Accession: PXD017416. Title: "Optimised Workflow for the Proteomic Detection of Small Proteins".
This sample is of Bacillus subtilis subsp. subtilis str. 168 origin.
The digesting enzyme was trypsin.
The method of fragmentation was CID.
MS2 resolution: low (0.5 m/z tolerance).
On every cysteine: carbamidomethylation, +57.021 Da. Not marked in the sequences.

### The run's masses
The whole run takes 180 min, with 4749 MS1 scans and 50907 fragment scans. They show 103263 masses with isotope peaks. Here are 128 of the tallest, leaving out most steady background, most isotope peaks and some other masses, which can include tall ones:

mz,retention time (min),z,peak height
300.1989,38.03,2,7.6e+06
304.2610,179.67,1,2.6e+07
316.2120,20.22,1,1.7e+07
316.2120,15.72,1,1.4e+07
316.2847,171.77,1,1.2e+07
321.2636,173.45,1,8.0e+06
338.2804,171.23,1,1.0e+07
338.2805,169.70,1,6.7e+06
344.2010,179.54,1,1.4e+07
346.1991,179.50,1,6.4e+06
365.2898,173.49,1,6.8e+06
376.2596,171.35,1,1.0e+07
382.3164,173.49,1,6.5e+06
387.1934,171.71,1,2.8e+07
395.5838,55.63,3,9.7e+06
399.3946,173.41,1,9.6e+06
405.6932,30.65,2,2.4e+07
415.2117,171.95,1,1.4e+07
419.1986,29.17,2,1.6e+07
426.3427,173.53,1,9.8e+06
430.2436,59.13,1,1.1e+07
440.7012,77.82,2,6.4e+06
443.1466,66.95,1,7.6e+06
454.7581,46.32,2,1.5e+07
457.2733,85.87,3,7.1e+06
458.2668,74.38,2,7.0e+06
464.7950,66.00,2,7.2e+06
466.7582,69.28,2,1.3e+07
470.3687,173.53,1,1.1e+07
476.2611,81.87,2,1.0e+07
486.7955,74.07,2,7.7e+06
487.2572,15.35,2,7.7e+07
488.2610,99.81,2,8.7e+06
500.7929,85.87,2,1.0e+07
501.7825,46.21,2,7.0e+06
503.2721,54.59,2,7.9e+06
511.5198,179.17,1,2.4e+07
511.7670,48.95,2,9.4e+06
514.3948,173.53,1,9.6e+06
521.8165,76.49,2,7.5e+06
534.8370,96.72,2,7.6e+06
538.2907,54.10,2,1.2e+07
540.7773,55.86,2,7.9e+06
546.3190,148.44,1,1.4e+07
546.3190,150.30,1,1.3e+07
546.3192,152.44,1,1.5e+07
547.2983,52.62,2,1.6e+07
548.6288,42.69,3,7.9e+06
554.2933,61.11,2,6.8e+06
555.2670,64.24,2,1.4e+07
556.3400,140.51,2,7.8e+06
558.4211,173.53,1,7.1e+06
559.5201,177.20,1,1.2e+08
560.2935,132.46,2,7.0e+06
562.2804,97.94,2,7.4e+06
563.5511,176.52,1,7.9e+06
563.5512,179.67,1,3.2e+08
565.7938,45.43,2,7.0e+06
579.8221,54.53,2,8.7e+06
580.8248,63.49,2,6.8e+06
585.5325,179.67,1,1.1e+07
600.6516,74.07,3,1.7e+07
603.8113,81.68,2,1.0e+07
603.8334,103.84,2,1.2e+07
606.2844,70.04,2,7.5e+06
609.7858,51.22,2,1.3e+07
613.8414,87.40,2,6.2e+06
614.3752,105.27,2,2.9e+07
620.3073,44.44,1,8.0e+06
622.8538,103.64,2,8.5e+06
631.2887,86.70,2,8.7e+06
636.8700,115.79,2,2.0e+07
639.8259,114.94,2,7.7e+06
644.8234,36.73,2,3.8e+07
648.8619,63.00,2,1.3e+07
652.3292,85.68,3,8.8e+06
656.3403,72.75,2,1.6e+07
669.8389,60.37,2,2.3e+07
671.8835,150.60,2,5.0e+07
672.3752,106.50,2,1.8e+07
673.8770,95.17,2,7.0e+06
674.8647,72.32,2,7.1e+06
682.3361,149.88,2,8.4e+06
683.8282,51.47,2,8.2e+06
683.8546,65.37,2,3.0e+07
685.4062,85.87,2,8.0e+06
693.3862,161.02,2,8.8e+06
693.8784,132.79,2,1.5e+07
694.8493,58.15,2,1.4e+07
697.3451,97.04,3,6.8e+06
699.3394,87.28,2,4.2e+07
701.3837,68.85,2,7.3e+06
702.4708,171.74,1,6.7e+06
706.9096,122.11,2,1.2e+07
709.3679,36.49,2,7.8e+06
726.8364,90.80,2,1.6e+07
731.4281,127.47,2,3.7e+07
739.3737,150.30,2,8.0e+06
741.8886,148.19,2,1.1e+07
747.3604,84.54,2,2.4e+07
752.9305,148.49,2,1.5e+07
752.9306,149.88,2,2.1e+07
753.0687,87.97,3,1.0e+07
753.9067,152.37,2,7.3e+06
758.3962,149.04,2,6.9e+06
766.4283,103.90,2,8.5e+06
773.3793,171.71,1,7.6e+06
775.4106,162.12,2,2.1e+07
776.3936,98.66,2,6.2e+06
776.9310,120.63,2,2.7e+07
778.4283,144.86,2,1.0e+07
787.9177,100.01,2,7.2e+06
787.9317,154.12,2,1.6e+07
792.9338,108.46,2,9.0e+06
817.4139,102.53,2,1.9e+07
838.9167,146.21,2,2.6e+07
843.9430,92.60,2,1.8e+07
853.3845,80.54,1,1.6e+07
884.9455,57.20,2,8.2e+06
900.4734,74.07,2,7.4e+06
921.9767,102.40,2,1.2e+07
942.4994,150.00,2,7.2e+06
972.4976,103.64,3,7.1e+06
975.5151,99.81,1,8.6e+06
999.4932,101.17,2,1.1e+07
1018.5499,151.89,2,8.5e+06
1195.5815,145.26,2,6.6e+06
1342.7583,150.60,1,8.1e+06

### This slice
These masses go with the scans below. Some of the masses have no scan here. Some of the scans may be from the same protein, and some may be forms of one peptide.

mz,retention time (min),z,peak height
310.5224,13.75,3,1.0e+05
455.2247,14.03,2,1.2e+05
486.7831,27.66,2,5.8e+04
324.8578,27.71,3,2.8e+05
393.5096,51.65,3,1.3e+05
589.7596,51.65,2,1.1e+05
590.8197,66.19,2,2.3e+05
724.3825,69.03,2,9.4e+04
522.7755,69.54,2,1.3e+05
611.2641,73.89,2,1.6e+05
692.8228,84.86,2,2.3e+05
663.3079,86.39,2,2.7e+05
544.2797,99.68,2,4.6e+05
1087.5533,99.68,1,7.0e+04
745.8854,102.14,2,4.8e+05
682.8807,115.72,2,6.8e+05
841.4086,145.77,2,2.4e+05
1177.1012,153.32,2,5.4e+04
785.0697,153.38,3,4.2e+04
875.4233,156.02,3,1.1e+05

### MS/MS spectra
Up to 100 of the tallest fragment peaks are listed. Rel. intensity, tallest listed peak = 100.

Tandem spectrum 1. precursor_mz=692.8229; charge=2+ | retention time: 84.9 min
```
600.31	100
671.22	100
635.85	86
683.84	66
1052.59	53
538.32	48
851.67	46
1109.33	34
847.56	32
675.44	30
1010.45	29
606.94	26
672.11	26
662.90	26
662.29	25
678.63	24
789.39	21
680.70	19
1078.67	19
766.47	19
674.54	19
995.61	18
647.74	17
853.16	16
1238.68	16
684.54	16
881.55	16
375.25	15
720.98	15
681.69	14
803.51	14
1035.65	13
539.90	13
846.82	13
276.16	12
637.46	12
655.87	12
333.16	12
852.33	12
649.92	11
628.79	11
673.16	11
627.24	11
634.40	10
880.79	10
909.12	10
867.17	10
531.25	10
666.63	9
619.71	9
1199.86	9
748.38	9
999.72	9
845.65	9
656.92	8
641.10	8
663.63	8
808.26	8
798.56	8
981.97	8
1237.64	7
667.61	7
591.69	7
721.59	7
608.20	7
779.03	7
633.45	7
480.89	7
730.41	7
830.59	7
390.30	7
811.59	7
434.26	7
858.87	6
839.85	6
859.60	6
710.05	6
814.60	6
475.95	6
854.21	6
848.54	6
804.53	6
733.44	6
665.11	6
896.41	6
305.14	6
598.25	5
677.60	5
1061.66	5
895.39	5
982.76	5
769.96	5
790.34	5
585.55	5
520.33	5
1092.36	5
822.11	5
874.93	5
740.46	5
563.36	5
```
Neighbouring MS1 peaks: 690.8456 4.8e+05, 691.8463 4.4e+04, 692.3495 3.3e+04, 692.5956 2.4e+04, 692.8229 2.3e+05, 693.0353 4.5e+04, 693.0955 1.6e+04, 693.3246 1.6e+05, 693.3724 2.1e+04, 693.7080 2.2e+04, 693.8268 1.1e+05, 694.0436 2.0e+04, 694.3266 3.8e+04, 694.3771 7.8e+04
Potential peptides: {"[Carbamyl]-AAFGNDEVYVEK": "85%"}
What each peak is: y2 = 276.16, a3 = 305.14, b3 = 333.16, y3 = 375.25, b4 = 390.30, y4-H2O = 520.33, y4 = 538.32, y10++ = 600.31, y11++ = 635.85, y5 = 637.46, p-H2O++ = 683.84, b7-H2O = 730.41, b7 = 748.38, y6 = 766.47, b8 = 847.56, b8 M+1 = 848.54, y7 = 881.55, y8 = 995.61, b9 = 1010.45, y9 = 1052.59, b10 = 1109.33, y10 = 1199.86, b11 = 1238.68

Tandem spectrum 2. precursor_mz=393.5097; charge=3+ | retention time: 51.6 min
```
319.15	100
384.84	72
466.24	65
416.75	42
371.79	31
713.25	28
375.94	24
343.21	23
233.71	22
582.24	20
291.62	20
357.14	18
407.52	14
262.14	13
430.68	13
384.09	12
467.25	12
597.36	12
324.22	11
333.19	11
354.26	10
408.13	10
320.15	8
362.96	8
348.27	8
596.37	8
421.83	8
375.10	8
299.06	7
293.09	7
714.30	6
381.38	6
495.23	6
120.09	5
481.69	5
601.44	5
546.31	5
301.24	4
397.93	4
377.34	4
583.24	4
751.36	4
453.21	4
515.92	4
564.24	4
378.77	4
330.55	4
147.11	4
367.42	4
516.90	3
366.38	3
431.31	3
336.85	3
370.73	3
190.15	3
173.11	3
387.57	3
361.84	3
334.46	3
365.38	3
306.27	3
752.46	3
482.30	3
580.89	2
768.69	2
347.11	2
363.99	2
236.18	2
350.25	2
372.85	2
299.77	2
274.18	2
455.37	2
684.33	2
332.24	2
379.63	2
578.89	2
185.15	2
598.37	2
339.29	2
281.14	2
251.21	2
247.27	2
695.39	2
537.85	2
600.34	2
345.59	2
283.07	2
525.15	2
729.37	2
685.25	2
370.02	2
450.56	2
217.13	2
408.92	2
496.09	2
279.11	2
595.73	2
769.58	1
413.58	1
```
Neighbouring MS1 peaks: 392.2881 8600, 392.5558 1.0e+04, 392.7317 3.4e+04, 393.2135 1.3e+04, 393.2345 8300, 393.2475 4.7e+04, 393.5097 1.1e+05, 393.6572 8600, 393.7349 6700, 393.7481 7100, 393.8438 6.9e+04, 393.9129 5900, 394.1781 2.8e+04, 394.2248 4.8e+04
Potential peptides: {"SEHLDMFGDK": "99%"}
What each peak is: F immonium = 120.09, y1 = 147.11, y4++ = 233.71, y2 = 262.14, b5++ = 291.62, y3 = 319.15, b6-H2O++ or y6-NH3++ = 348.27, b3 = 354.26, b6++ or y6++ = 357.14, b7++ = 430.68, y4 = 466.24, y8++ = 481.69, y9++ = 546.31, b5-H2O = 564.24, b5 = 582.24, b5 M+1 = 583.24, y5 = 597.36, y5 M+1 = 598.37, b6 = 713.25, b6 M+1 = 714.30

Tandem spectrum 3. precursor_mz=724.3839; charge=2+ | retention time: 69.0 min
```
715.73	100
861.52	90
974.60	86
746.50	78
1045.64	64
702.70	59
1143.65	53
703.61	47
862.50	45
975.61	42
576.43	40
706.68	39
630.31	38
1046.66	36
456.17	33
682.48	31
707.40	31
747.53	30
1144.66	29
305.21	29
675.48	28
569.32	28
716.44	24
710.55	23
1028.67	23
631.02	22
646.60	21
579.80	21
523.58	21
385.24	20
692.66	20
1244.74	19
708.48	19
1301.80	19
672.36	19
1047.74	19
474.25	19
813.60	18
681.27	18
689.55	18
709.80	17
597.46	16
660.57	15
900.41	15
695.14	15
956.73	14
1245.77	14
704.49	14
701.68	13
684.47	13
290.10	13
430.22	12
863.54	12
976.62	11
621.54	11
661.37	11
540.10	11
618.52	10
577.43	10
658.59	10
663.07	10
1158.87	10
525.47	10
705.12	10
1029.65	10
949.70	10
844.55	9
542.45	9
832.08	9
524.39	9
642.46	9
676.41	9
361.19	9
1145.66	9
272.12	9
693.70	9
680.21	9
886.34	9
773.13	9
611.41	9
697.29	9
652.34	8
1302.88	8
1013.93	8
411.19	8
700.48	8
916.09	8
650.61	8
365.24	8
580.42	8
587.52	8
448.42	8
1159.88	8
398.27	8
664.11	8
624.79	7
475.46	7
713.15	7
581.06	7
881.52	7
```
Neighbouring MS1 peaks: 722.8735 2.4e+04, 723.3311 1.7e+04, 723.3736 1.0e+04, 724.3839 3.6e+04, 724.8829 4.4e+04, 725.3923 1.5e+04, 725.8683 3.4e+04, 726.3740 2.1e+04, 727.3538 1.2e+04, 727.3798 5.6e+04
Potential peptides: {"GMTLAIDAVRDTGK": "99%"}
What each peak is: b3-H2O = 272.12, b3 = 290.10, y3 = 305.21, b4-H2O = 385.24, b5 = 474.25, y10++ = 523.58, b6-H2O = 569.32, y5 = 576.43, y5 M+1 = 577.43, b6 = 587.52, y12++ = 630.31, y6 = 675.48, y6 M+1 = 676.41, b7-H2O = 684.47, p-H2O++ = 715.73, y7 = 746.50, y7 M+1 = 747.53, a9 or y8-NH3 = 844.55, y8 = 861.52, y8 M+1 = 862.50, y9 = 974.60, y9 M+1 = 975.61, b10 = 1028.67, b10 M+1 = 1029.65, y10 = 1045.64, y10 M+1 = 1046.66, b11 = 1143.65, b11 M+1 = 1144.66, y11 = 1158.87, y11 M+1 = 1159.88, b12 = 1244.74, b12 M+1 = 1245.77, b13 = 1301.80, b13 M+1 = 1302.88

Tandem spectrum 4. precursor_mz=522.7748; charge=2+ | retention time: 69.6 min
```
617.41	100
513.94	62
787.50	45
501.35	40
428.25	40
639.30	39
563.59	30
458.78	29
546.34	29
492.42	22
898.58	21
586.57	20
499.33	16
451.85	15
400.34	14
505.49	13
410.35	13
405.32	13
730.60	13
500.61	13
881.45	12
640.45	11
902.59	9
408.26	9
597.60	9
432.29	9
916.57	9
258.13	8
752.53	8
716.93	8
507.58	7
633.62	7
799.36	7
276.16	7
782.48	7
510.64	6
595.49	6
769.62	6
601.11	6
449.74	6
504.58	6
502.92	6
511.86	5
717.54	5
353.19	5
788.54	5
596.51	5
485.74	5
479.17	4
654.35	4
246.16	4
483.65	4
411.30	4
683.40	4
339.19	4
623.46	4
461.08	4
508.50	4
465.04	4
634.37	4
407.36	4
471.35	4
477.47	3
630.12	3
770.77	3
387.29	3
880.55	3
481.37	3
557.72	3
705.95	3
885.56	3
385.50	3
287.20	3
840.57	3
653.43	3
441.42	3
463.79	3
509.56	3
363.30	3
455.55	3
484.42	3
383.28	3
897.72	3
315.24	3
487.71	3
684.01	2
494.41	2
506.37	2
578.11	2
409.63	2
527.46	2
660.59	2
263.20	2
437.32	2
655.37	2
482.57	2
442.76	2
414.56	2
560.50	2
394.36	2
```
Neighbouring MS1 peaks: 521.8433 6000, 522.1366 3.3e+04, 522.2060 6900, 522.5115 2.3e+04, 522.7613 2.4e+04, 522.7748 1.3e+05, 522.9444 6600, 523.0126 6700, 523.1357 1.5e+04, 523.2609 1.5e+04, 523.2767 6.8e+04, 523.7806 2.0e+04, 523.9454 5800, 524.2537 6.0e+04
Potential peptides: {"GAEGLANWVK": "99%"}
What each peak is: y2 = 246.16, b3 = 258.13, a4 = 287.20, b4 = 315.24, b5-H2O = 410.35, b5-H2O M+1 = 411.30, b5 = 428.25, y3 = 432.29, y8++ = 458.78, b6-H2O = 481.37, b6 = 499.33, p-H2O++ = 513.94, y4 = 546.34, y5 = 617.41, y6 = 730.60, y7 = 787.50, y7 M+1 = 788.54, b8 = 799.36, b9-H2O = 880.55, b9-NH3 = 881.45, b9 or y8-H2O = 898.58, y8 = 916.57

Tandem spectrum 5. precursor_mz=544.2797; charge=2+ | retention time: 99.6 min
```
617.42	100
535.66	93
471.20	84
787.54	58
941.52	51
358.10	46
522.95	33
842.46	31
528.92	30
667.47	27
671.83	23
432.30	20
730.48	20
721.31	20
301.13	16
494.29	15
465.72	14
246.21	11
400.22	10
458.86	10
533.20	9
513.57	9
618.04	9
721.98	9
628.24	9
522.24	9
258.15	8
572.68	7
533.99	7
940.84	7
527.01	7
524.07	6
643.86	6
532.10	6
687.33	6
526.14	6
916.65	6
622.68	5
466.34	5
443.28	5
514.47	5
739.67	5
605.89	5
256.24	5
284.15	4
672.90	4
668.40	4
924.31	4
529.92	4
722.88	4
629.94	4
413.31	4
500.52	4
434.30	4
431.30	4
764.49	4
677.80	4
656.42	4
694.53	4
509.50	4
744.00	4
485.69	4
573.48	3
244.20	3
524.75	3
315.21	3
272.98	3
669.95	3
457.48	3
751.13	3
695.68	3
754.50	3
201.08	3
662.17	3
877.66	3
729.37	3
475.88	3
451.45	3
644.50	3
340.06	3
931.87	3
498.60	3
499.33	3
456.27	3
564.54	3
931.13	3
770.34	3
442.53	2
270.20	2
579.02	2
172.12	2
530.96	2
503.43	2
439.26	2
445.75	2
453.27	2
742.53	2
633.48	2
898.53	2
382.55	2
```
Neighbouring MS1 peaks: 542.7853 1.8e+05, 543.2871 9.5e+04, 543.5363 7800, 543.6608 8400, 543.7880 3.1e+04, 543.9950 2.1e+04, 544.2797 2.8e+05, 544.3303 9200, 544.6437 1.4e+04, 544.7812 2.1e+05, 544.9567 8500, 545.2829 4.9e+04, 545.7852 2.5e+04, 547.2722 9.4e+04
Compared with scan 4, this peptide measures about 43.01 Da heavier. Shared peaks include scan 4's y2, y3, y5, y6, y7 and y8++. Shifted by that mass: that scan's b3 to 301.13, b4 to 358.10, b5 to 471.20, b8 to 842.46.
Potential peptides: {"[Carbamyl]-GAEGLANWVK": "90%"}
What each peak is: b2 = 172.12, y2 = 246.21, b3 = 301.13, b4 = 358.10, y3 = 432.30, b5-H2O = 453.27, y8++ = 458.86, b5 = 471.20, y9++ = 494.29, p-H2O++ = 535.66, y5 = 617.42, b7 = 656.42, y6 = 730.48, y7 = 787.54, b8 = 842.46, y8-H2O = 898.53, b9 = 941.52

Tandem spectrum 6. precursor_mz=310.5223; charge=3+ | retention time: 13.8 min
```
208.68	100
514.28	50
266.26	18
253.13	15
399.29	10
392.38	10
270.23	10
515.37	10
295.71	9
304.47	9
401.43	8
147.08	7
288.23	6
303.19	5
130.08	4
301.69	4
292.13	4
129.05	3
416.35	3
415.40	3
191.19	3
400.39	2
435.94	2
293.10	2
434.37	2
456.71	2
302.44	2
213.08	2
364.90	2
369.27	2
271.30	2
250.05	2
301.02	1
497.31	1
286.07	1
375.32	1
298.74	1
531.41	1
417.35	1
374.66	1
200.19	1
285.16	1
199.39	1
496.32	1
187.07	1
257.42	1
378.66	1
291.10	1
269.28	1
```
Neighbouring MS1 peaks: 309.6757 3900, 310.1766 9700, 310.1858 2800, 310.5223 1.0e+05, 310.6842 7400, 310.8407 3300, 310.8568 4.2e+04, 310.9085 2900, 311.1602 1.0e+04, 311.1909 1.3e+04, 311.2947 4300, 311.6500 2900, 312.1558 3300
Potential peptides: {"RLEDLRK": "99%"}
What each peak is: y1-NH3 = 130.08, y1 = 147.08, y3++ = 208.68, y4++ = 266.26, b2 = 270.23, y2 = 303.19, b6++ = 392.38, b3 = 399.29, b3 M+1 = 400.39, y3 = 416.35, b4 = 514.28, b4 M+1 = 515.37

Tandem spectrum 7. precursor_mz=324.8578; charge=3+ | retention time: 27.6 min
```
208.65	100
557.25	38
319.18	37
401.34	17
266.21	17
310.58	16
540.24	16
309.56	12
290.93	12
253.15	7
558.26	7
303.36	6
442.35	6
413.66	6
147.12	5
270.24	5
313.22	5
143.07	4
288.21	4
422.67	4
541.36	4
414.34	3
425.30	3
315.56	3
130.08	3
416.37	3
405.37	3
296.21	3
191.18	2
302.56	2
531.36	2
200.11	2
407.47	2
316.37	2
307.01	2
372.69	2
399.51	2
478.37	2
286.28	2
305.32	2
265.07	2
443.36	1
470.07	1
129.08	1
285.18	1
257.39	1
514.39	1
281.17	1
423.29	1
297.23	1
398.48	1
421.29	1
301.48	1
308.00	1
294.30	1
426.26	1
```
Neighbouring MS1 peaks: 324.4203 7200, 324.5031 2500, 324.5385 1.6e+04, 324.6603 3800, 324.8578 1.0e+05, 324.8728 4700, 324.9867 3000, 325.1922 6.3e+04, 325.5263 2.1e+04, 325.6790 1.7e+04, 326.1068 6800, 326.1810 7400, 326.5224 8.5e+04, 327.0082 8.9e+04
Against scan 6, this peptide measures about 43.01 Da heavier. Shared peaks include scan 6's y1, y2, y3, y3++ and y4++. Moved by the same mass: scan 6's b2 to 313.22, b3 to 442.35, b4 to 557.25.
Potential peptides: {"[Carbamyl]-RLEDLRK": "85%"}
What each peak is: y1-NH3 = 130.08, y1 = 147.12, b1 = 200.11, y3++ = 208.65, y4++ = 266.21, b2-NH3 = 296.21, y2 = 303.36, b2 = 313.22, p-H2O+++ = 319.18, y3 = 416.37, b3 = 442.35, b3 M+1 = 443.36, y4 = 531.36, b4-NH3 = 540.24, b4-NH3 M+1 = 541.36, b4 = 557.25, b4 M+1 = 558.26

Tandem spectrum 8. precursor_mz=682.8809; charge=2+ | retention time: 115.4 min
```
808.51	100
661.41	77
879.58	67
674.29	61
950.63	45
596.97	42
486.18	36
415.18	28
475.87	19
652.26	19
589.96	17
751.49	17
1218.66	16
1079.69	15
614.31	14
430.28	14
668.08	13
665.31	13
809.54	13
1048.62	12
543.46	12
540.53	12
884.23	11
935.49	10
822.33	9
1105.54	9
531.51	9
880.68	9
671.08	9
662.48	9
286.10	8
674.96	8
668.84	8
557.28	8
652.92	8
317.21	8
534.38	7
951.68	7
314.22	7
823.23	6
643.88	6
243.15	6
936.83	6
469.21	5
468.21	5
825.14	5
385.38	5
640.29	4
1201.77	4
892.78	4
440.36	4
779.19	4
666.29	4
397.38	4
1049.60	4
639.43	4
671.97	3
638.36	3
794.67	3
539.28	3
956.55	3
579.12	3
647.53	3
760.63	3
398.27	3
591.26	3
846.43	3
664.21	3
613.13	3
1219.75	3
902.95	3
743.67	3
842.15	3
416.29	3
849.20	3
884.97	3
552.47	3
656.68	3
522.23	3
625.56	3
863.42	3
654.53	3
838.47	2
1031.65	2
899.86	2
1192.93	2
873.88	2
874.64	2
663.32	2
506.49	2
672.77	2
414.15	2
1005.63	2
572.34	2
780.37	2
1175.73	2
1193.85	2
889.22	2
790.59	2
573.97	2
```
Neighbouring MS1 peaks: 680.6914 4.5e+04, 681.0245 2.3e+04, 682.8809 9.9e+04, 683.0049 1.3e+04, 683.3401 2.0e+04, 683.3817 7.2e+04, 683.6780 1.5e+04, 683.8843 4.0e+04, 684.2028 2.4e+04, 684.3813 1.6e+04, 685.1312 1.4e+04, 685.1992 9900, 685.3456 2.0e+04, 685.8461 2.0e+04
Potential peptides: {"[Carbamyl]-ELEAAGAHILGIK": "90%"}
What each peak is: y2-NH3 = 243.15, b2 = 286.10, y3 = 317.21, b3 = 415.18, b3 M+1 = 416.29, y4 = 430.28, b4-H2O = 468.21, y10++ = 475.87, b4 = 486.18, y11-H2O++ = 531.51, b5-H2O = 539.28, y11++ = 540.53, y5 = 543.46, b5 = 557.28, y12++ = 596.97, b6 = 614.31, p-H2O++ = 674.29, y7 = 751.49, y8 = 808.51, y8 M+1 = 809.54, b8 = 822.33, b8 M+1 = 823.23, y9 = 879.58, y9 M+1 = 880.68, b9 = 935.49, y10 = 950.63, y10 M+1 = 951.68, b10 = 1048.62, b10 M+1 = 1049.60, y11 = 1079.69, b11 = 1105.54, y12-NH3 = 1175.73, b12 = 1218.66, b12 M+1 = 1219.75

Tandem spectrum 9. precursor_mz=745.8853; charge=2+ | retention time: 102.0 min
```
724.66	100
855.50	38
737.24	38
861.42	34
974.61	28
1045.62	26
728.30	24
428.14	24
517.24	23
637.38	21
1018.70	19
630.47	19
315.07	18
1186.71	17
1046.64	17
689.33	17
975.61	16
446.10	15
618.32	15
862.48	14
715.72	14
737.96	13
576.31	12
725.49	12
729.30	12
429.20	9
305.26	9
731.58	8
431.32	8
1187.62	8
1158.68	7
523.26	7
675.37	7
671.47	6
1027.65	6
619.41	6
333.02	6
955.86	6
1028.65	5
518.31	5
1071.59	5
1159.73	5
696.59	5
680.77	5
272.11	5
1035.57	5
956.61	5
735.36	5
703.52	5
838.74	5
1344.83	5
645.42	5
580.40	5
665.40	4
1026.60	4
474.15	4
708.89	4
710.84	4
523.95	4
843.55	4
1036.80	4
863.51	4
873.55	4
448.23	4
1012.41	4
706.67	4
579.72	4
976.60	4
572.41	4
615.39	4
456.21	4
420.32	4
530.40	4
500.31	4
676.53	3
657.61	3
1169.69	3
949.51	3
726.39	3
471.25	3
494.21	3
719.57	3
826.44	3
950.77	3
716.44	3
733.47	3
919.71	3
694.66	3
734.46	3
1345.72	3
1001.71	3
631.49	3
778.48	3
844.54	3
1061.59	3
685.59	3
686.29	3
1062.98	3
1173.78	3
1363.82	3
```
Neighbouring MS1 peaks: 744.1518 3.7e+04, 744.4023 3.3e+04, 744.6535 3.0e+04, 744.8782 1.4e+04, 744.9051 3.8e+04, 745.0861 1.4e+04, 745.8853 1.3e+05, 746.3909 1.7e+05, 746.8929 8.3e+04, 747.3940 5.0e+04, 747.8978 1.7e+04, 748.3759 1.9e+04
Compared with scan 3, the neutral mass is about 43.00 Da heavier. Shared peaks include that scan's y3, y5, y6, y8, y9 and y10. Shifted by that mass: that scan's b3 to 333.02, b5 to 517.24, b10 to 1071.59, b11 to 1186.71, b13 to 1344.83.
Potential peptides: {"[Carbamyl]-GMTLAIDAVRDTGK": "90%"}
What each peak is: y3 = 305.26, b3-H2O = 315.07, b3 = 333.02, y4 = 420.32, b4-H2O = 428.14, b4-H2O M+1 = 429.20, b4 = 446.10, b5 = 517.24, b5 M+1 = 518.31, y5 = 576.31, b6 or y12++ = 630.47, y6 = 675.37, y6 M+1 = 676.53, y7-H2O or b7-NH3 = 728.30, p-H2O++ = 737.24, y8-H2O = 843.55, y8 = 861.42, y8 M+1 = 862.48, y9 = 974.61, y9 M+1 = 975.61, y10-H2O = 1027.65, y10 = 1045.62, y10 M+1 = 1046.64, b10 = 1071.59, b11 = 1186.71, b11 M+1 = 1187.62, b13 = 1344.83, b13 M+1 = 1345.72

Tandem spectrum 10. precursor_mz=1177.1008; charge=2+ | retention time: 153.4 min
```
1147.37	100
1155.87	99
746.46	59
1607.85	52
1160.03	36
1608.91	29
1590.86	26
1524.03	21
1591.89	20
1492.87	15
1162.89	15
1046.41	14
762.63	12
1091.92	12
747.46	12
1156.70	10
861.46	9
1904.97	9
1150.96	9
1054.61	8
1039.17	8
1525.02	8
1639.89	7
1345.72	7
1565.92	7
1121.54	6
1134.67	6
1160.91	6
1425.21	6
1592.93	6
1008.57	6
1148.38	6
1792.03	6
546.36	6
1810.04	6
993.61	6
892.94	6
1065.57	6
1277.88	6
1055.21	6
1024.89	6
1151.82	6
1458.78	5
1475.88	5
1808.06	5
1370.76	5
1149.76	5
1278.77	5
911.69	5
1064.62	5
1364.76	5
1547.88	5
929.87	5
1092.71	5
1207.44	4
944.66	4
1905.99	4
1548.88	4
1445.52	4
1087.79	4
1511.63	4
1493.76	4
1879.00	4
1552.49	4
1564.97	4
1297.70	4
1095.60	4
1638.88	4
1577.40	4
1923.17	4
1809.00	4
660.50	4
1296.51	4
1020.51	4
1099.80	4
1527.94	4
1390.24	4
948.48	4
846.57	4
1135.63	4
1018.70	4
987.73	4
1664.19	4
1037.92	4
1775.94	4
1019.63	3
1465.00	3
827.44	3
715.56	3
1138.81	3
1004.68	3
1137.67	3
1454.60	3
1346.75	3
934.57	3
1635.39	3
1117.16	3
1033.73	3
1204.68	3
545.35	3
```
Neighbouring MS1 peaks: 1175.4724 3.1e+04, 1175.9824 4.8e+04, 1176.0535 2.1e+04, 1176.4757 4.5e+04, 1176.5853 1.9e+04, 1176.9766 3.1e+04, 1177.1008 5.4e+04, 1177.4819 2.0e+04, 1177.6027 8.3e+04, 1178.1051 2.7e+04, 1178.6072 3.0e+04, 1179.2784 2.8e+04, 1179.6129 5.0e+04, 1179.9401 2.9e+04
Potential peptides: {"[Gln->pyro-Glu]-QSAQFGIDVFRIFDSLNWVK": "99%"}
What each peak is: b5 = 545.35, y4 = 546.36, y6 = 746.46, y6 M+1 = 747.46, y12++ = 762.63, y7 = 861.46, y8 = 1008.57, b18++ = 1054.61, a11 = 1204.68, b12 = 1345.72, b12 M+1 = 1346.75, b13 = 1492.87, b13 M+1 = 1493.76, y12 = 1524.03, y12 M+1 = 1525.02, b14-NH3 = 1590.86, b14-NH3 M+1 = 1591.89, b14 = 1607.85, b14 M+1 = 1608.91, y13 = 1638.88, y15-NH3 = 1792.03, b16 = 1808.06, b17-NH3 = 1904.97, b17-NH3 M+1 = 1905.99

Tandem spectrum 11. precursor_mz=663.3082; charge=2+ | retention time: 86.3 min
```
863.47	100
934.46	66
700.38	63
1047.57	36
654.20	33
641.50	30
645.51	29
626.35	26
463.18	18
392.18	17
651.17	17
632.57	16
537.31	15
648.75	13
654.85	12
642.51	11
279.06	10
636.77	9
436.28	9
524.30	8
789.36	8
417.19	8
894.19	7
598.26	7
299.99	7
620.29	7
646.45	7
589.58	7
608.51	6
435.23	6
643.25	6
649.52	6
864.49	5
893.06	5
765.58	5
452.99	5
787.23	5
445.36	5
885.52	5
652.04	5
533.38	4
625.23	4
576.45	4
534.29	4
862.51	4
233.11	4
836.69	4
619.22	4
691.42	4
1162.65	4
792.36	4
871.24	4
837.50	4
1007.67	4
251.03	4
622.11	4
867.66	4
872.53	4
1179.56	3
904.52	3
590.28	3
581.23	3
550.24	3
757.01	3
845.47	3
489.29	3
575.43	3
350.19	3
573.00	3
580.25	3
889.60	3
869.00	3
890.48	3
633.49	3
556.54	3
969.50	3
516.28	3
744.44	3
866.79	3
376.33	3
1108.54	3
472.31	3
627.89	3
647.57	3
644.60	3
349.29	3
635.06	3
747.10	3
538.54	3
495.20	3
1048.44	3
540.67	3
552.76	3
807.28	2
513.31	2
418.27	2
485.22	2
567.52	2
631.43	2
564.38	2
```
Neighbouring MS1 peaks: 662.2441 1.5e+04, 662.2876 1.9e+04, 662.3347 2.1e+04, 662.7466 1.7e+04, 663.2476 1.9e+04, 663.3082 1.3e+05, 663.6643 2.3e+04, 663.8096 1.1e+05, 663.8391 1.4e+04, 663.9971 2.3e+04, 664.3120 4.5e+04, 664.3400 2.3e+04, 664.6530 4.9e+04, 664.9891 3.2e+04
Potential peptides: {"YDLAYYTSMAK": "99%"}
What each peak is: b2 = 279.06, y3 = 349.29, b3 = 392.18, a4 = 435.23, y4 = 436.28, b4 = 463.18, y5 = 537.31, b5 = 626.35, p-H2O++ = 654.20, y6 = 700.38, b6 = 789.36, y7-H2O = 845.47, y7 = 863.47, y7 M+1 = 864.49, b7 = 890.48, y8 = 934.46, y9 = 1047.57, y9 M+1 = 1048.44, b9 = 1108.54, y10 = 1162.65, b10 = 1179.56

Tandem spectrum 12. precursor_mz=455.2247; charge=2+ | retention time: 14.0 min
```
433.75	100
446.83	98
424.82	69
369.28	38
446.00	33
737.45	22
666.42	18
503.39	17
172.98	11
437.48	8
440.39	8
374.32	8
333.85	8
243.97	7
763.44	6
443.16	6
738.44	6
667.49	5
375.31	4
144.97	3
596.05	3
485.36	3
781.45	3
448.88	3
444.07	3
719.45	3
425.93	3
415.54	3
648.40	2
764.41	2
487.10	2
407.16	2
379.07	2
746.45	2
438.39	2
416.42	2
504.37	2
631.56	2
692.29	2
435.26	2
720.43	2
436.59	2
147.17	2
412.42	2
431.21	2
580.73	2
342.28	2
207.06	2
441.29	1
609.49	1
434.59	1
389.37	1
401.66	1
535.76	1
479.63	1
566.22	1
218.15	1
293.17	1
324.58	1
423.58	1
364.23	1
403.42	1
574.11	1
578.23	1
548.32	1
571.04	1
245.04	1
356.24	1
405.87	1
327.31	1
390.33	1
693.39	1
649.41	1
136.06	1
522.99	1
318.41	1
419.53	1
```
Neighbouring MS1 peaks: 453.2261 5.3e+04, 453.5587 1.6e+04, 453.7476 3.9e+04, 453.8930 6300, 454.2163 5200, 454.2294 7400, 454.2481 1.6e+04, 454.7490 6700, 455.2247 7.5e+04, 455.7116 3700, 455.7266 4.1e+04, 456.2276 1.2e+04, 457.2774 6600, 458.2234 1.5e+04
Potential peptides: {"[Carbamyl]-EAYERAK": "90%"}
What each peak is: b1 = 172.98, y5++ = 333.85, y6++ = 369.28, y3 = 374.32, b3 = 407.16, p-H2O++ = 446.00, y4-H2O = 485.36, y4 = 503.39, y4 M+1 = 504.37, y5-H2O = 648.40, y5 = 666.42, y5 M+1 = 667.49, y6-H2O = 719.45, y6 = 737.45, y6 M+1 = 738.44, b6-NH3 = 746.45, b6 = 763.44, b6 M+1 = 764.41

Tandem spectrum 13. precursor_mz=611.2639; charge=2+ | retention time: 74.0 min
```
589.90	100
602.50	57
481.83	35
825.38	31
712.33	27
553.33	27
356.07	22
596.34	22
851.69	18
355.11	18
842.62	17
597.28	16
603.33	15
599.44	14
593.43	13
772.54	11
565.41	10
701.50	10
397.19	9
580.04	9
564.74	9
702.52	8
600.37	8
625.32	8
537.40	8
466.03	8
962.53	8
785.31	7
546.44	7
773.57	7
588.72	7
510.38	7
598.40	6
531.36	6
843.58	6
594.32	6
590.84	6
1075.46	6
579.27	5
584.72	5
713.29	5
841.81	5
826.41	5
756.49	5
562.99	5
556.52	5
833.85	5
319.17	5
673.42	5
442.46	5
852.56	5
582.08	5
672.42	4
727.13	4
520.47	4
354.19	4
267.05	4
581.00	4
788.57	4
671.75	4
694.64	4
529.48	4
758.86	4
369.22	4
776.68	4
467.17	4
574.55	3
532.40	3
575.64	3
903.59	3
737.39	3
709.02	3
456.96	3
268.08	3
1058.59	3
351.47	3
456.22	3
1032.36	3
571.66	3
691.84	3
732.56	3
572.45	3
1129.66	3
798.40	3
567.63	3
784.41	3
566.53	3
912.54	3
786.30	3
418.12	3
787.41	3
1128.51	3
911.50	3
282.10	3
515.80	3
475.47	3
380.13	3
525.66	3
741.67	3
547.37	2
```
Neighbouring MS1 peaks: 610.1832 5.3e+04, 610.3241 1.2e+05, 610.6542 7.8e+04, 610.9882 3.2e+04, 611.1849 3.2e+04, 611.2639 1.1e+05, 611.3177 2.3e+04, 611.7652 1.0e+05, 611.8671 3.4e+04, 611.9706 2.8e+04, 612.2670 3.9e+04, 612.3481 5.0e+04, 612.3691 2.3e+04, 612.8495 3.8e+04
Against scan 2, the neutral mass is about 43.01 Da heavier. Recurring here: scan 2's y3, y5 and y8++. Shifted by that mass: scan 2's b3 to 397.19, b5 to 625.32.
Potential peptides: {"[Carbamyl]-SEHLDMFGDK": "80%"}
What each peak is: y3 = 319.17, a3 = 369.22, b3 = 397.19, y8++ = 481.83, y5-H2O = 579.27, y5 = 597.28, y5 M+1 = 598.40, p-H2O++ = 602.50, b5 = 625.32, y6 = 712.33, y6 M+1 = 713.29, y7 = 825.38, y7 M+1 = 826.41, y8 = 962.53, b9 = 1075.46

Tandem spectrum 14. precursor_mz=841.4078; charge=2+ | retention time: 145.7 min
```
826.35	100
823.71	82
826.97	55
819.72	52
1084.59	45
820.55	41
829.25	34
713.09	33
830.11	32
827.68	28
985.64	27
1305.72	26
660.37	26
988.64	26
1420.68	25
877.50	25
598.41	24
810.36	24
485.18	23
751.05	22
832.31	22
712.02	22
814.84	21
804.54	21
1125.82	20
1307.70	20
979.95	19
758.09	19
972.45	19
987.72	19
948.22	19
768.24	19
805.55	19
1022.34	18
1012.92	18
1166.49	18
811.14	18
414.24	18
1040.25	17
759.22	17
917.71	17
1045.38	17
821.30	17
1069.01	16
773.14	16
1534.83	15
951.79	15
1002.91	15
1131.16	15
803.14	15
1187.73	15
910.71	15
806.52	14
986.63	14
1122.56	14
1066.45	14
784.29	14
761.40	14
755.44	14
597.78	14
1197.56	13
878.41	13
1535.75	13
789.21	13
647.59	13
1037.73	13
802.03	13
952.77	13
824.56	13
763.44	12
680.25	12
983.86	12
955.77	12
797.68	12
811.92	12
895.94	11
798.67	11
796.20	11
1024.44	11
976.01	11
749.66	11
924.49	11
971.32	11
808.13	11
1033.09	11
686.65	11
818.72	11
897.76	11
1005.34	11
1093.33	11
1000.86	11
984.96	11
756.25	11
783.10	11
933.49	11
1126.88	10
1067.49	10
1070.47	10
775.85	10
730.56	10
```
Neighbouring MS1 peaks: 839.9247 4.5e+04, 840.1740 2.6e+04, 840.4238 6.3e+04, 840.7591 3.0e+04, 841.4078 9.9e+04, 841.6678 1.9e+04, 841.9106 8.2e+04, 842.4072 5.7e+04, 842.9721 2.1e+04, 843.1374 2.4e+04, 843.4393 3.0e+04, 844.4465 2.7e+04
Potential peptides: {"[Carbamyl]-VAEAAICYTGDILDK": "35%"}
What each peak is: b4 = 414.24, b5 = 485.18, b6 = 598.41, y6 = 660.37, y7 = 761.40, y8 = 924.49, b9 = 1022.34, y9 = 1084.59, y10 = 1197.56, b12 = 1307.70, b13 = 1420.68

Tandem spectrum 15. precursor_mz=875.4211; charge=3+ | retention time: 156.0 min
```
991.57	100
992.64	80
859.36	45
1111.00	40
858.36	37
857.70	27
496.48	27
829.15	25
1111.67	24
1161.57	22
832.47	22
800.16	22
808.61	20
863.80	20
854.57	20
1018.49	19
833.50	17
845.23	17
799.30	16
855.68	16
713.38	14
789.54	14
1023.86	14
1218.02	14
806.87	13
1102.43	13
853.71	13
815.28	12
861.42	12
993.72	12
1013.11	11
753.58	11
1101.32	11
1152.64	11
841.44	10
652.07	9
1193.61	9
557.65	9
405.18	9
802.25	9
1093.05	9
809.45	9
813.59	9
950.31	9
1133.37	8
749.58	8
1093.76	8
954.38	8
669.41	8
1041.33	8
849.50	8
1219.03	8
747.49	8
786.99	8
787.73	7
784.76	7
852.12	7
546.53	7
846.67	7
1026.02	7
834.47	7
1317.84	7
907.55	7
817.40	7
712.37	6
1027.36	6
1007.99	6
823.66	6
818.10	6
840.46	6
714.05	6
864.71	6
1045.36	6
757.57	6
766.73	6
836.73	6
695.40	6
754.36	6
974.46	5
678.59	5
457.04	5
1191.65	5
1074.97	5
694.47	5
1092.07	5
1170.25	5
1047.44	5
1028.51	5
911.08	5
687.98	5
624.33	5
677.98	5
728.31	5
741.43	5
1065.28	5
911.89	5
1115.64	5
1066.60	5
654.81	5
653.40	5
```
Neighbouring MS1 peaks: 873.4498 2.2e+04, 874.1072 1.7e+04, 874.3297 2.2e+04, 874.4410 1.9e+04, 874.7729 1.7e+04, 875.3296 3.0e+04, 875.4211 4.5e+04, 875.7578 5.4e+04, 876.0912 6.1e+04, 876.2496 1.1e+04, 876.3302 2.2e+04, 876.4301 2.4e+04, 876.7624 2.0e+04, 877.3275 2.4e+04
Potential peptides: {"[Carbamyl]-FLTGQYDTSFIDTTPELFNFPK": "35%"}
What each peak is: b3 = 405.18, y8++ = 496.48, y11++ = 654.81, b14-H2O++ = 808.61, y8 = 991.57, y8 M+1 = 992.64, y19++ = 1111.00, y10 = 1193.61, y21++ = 1218.02

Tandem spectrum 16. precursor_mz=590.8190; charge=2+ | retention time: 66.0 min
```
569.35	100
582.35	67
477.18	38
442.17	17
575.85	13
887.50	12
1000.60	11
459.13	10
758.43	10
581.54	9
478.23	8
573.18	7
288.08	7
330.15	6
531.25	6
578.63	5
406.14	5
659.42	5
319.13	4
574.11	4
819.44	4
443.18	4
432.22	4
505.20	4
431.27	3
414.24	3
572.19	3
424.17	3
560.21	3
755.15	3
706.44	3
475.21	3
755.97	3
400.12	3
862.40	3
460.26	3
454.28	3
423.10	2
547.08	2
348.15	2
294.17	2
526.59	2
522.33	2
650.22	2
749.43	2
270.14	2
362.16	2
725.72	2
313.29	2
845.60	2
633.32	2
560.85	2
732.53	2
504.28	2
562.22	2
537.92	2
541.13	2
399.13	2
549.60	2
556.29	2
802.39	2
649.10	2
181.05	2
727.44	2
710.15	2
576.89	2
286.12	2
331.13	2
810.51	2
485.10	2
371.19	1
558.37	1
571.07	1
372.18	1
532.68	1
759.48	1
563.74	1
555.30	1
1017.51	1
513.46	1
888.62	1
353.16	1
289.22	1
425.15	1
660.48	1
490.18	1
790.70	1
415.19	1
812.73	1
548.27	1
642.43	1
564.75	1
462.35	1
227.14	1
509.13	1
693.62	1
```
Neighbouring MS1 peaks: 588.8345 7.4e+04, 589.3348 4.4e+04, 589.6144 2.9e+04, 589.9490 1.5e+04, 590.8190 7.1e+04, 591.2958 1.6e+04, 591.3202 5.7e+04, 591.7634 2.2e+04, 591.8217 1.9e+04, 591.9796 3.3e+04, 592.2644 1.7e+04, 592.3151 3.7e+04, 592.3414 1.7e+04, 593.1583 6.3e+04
Potential peptides: {"[Carbamyl]-HIEVQVIGDK": "90%"}
What each peak is: b2 = 294.17, y3 = 319.13, y6++ = 330.15, y4-H2O = 414.24, b3 = 423.10, y4 = 432.22, b4 = 522.33, y5 = 531.25, p-H2O++ = 581.54, b5 = 650.22, y6 = 659.42, y6 M+1 = 660.48, b6 = 749.43, y7 = 758.43, y7 M+1 = 759.48, b7 = 862.40, y8 = 887.50, y8 M+1 = 888.62, y9 = 1000.60

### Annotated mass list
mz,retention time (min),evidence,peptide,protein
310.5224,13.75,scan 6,RLEDLRK,pyc
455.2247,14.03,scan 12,[Carbamyl]-EAYERAK,pyc
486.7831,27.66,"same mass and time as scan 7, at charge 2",[Carbamyl]-RLEDLRK,pyc
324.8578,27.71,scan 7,[Carbamyl]-RLEDLRK,pyc
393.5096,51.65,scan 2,SEHLDMFGDK,pyc
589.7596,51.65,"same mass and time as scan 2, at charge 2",SEHLDMFGDK,pyc
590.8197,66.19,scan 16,[Carbamyl]-HIEVQVIGDK,pyc
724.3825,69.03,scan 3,GMTLAIDAVRDTGK,pyc
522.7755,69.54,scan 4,GAEGLANWVK,pyc
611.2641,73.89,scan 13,[Carbamyl]-SEHLDMFGDK (uncertain),"pyc, if the peptide is right"
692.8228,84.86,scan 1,[Carbamyl]-AAFGNDEVYVEK,pyc
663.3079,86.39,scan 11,YDLAYYTSMAK,pyc
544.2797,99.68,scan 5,[Carbamyl]-GAEGLANWVK,pyc
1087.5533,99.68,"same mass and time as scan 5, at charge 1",[Carbamyl]-GAEGLANWVK,pyc
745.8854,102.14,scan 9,[Carbamyl]-GMTLAIDAVRDTGK,pyc
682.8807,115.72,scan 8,[Carbamyl]-ELEAAGAHILGIK,pyc
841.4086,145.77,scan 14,[Carbamyl]-VAEAAICYTGDILDK (only a guess),"pyc, if the peptide is right"
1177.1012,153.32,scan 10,[Gln->pyro-Glu]-QSAQFGIDVFRIFDSLNWVK,a variant or close relative of pyc
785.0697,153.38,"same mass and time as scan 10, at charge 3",[Gln->pyro-Glu]-QSAQFGIDVFRIFDSLNWVK,a variant or close relative of pyc
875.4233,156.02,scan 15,[Carbamyl]-FLTGQYDTSFIDTTPELFNFPK (only a guess),"pyc, if the peptide is right"

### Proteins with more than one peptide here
- Scans 1, 2, 3, 4, 5, 6, 7, 8, 9, 10, 11, 12 and 16: 10 peptides of Pyruvate carboxylase (pyc, Q9KWU4) or of its close relatives. Scans 13, 14 and 15 may belong here too.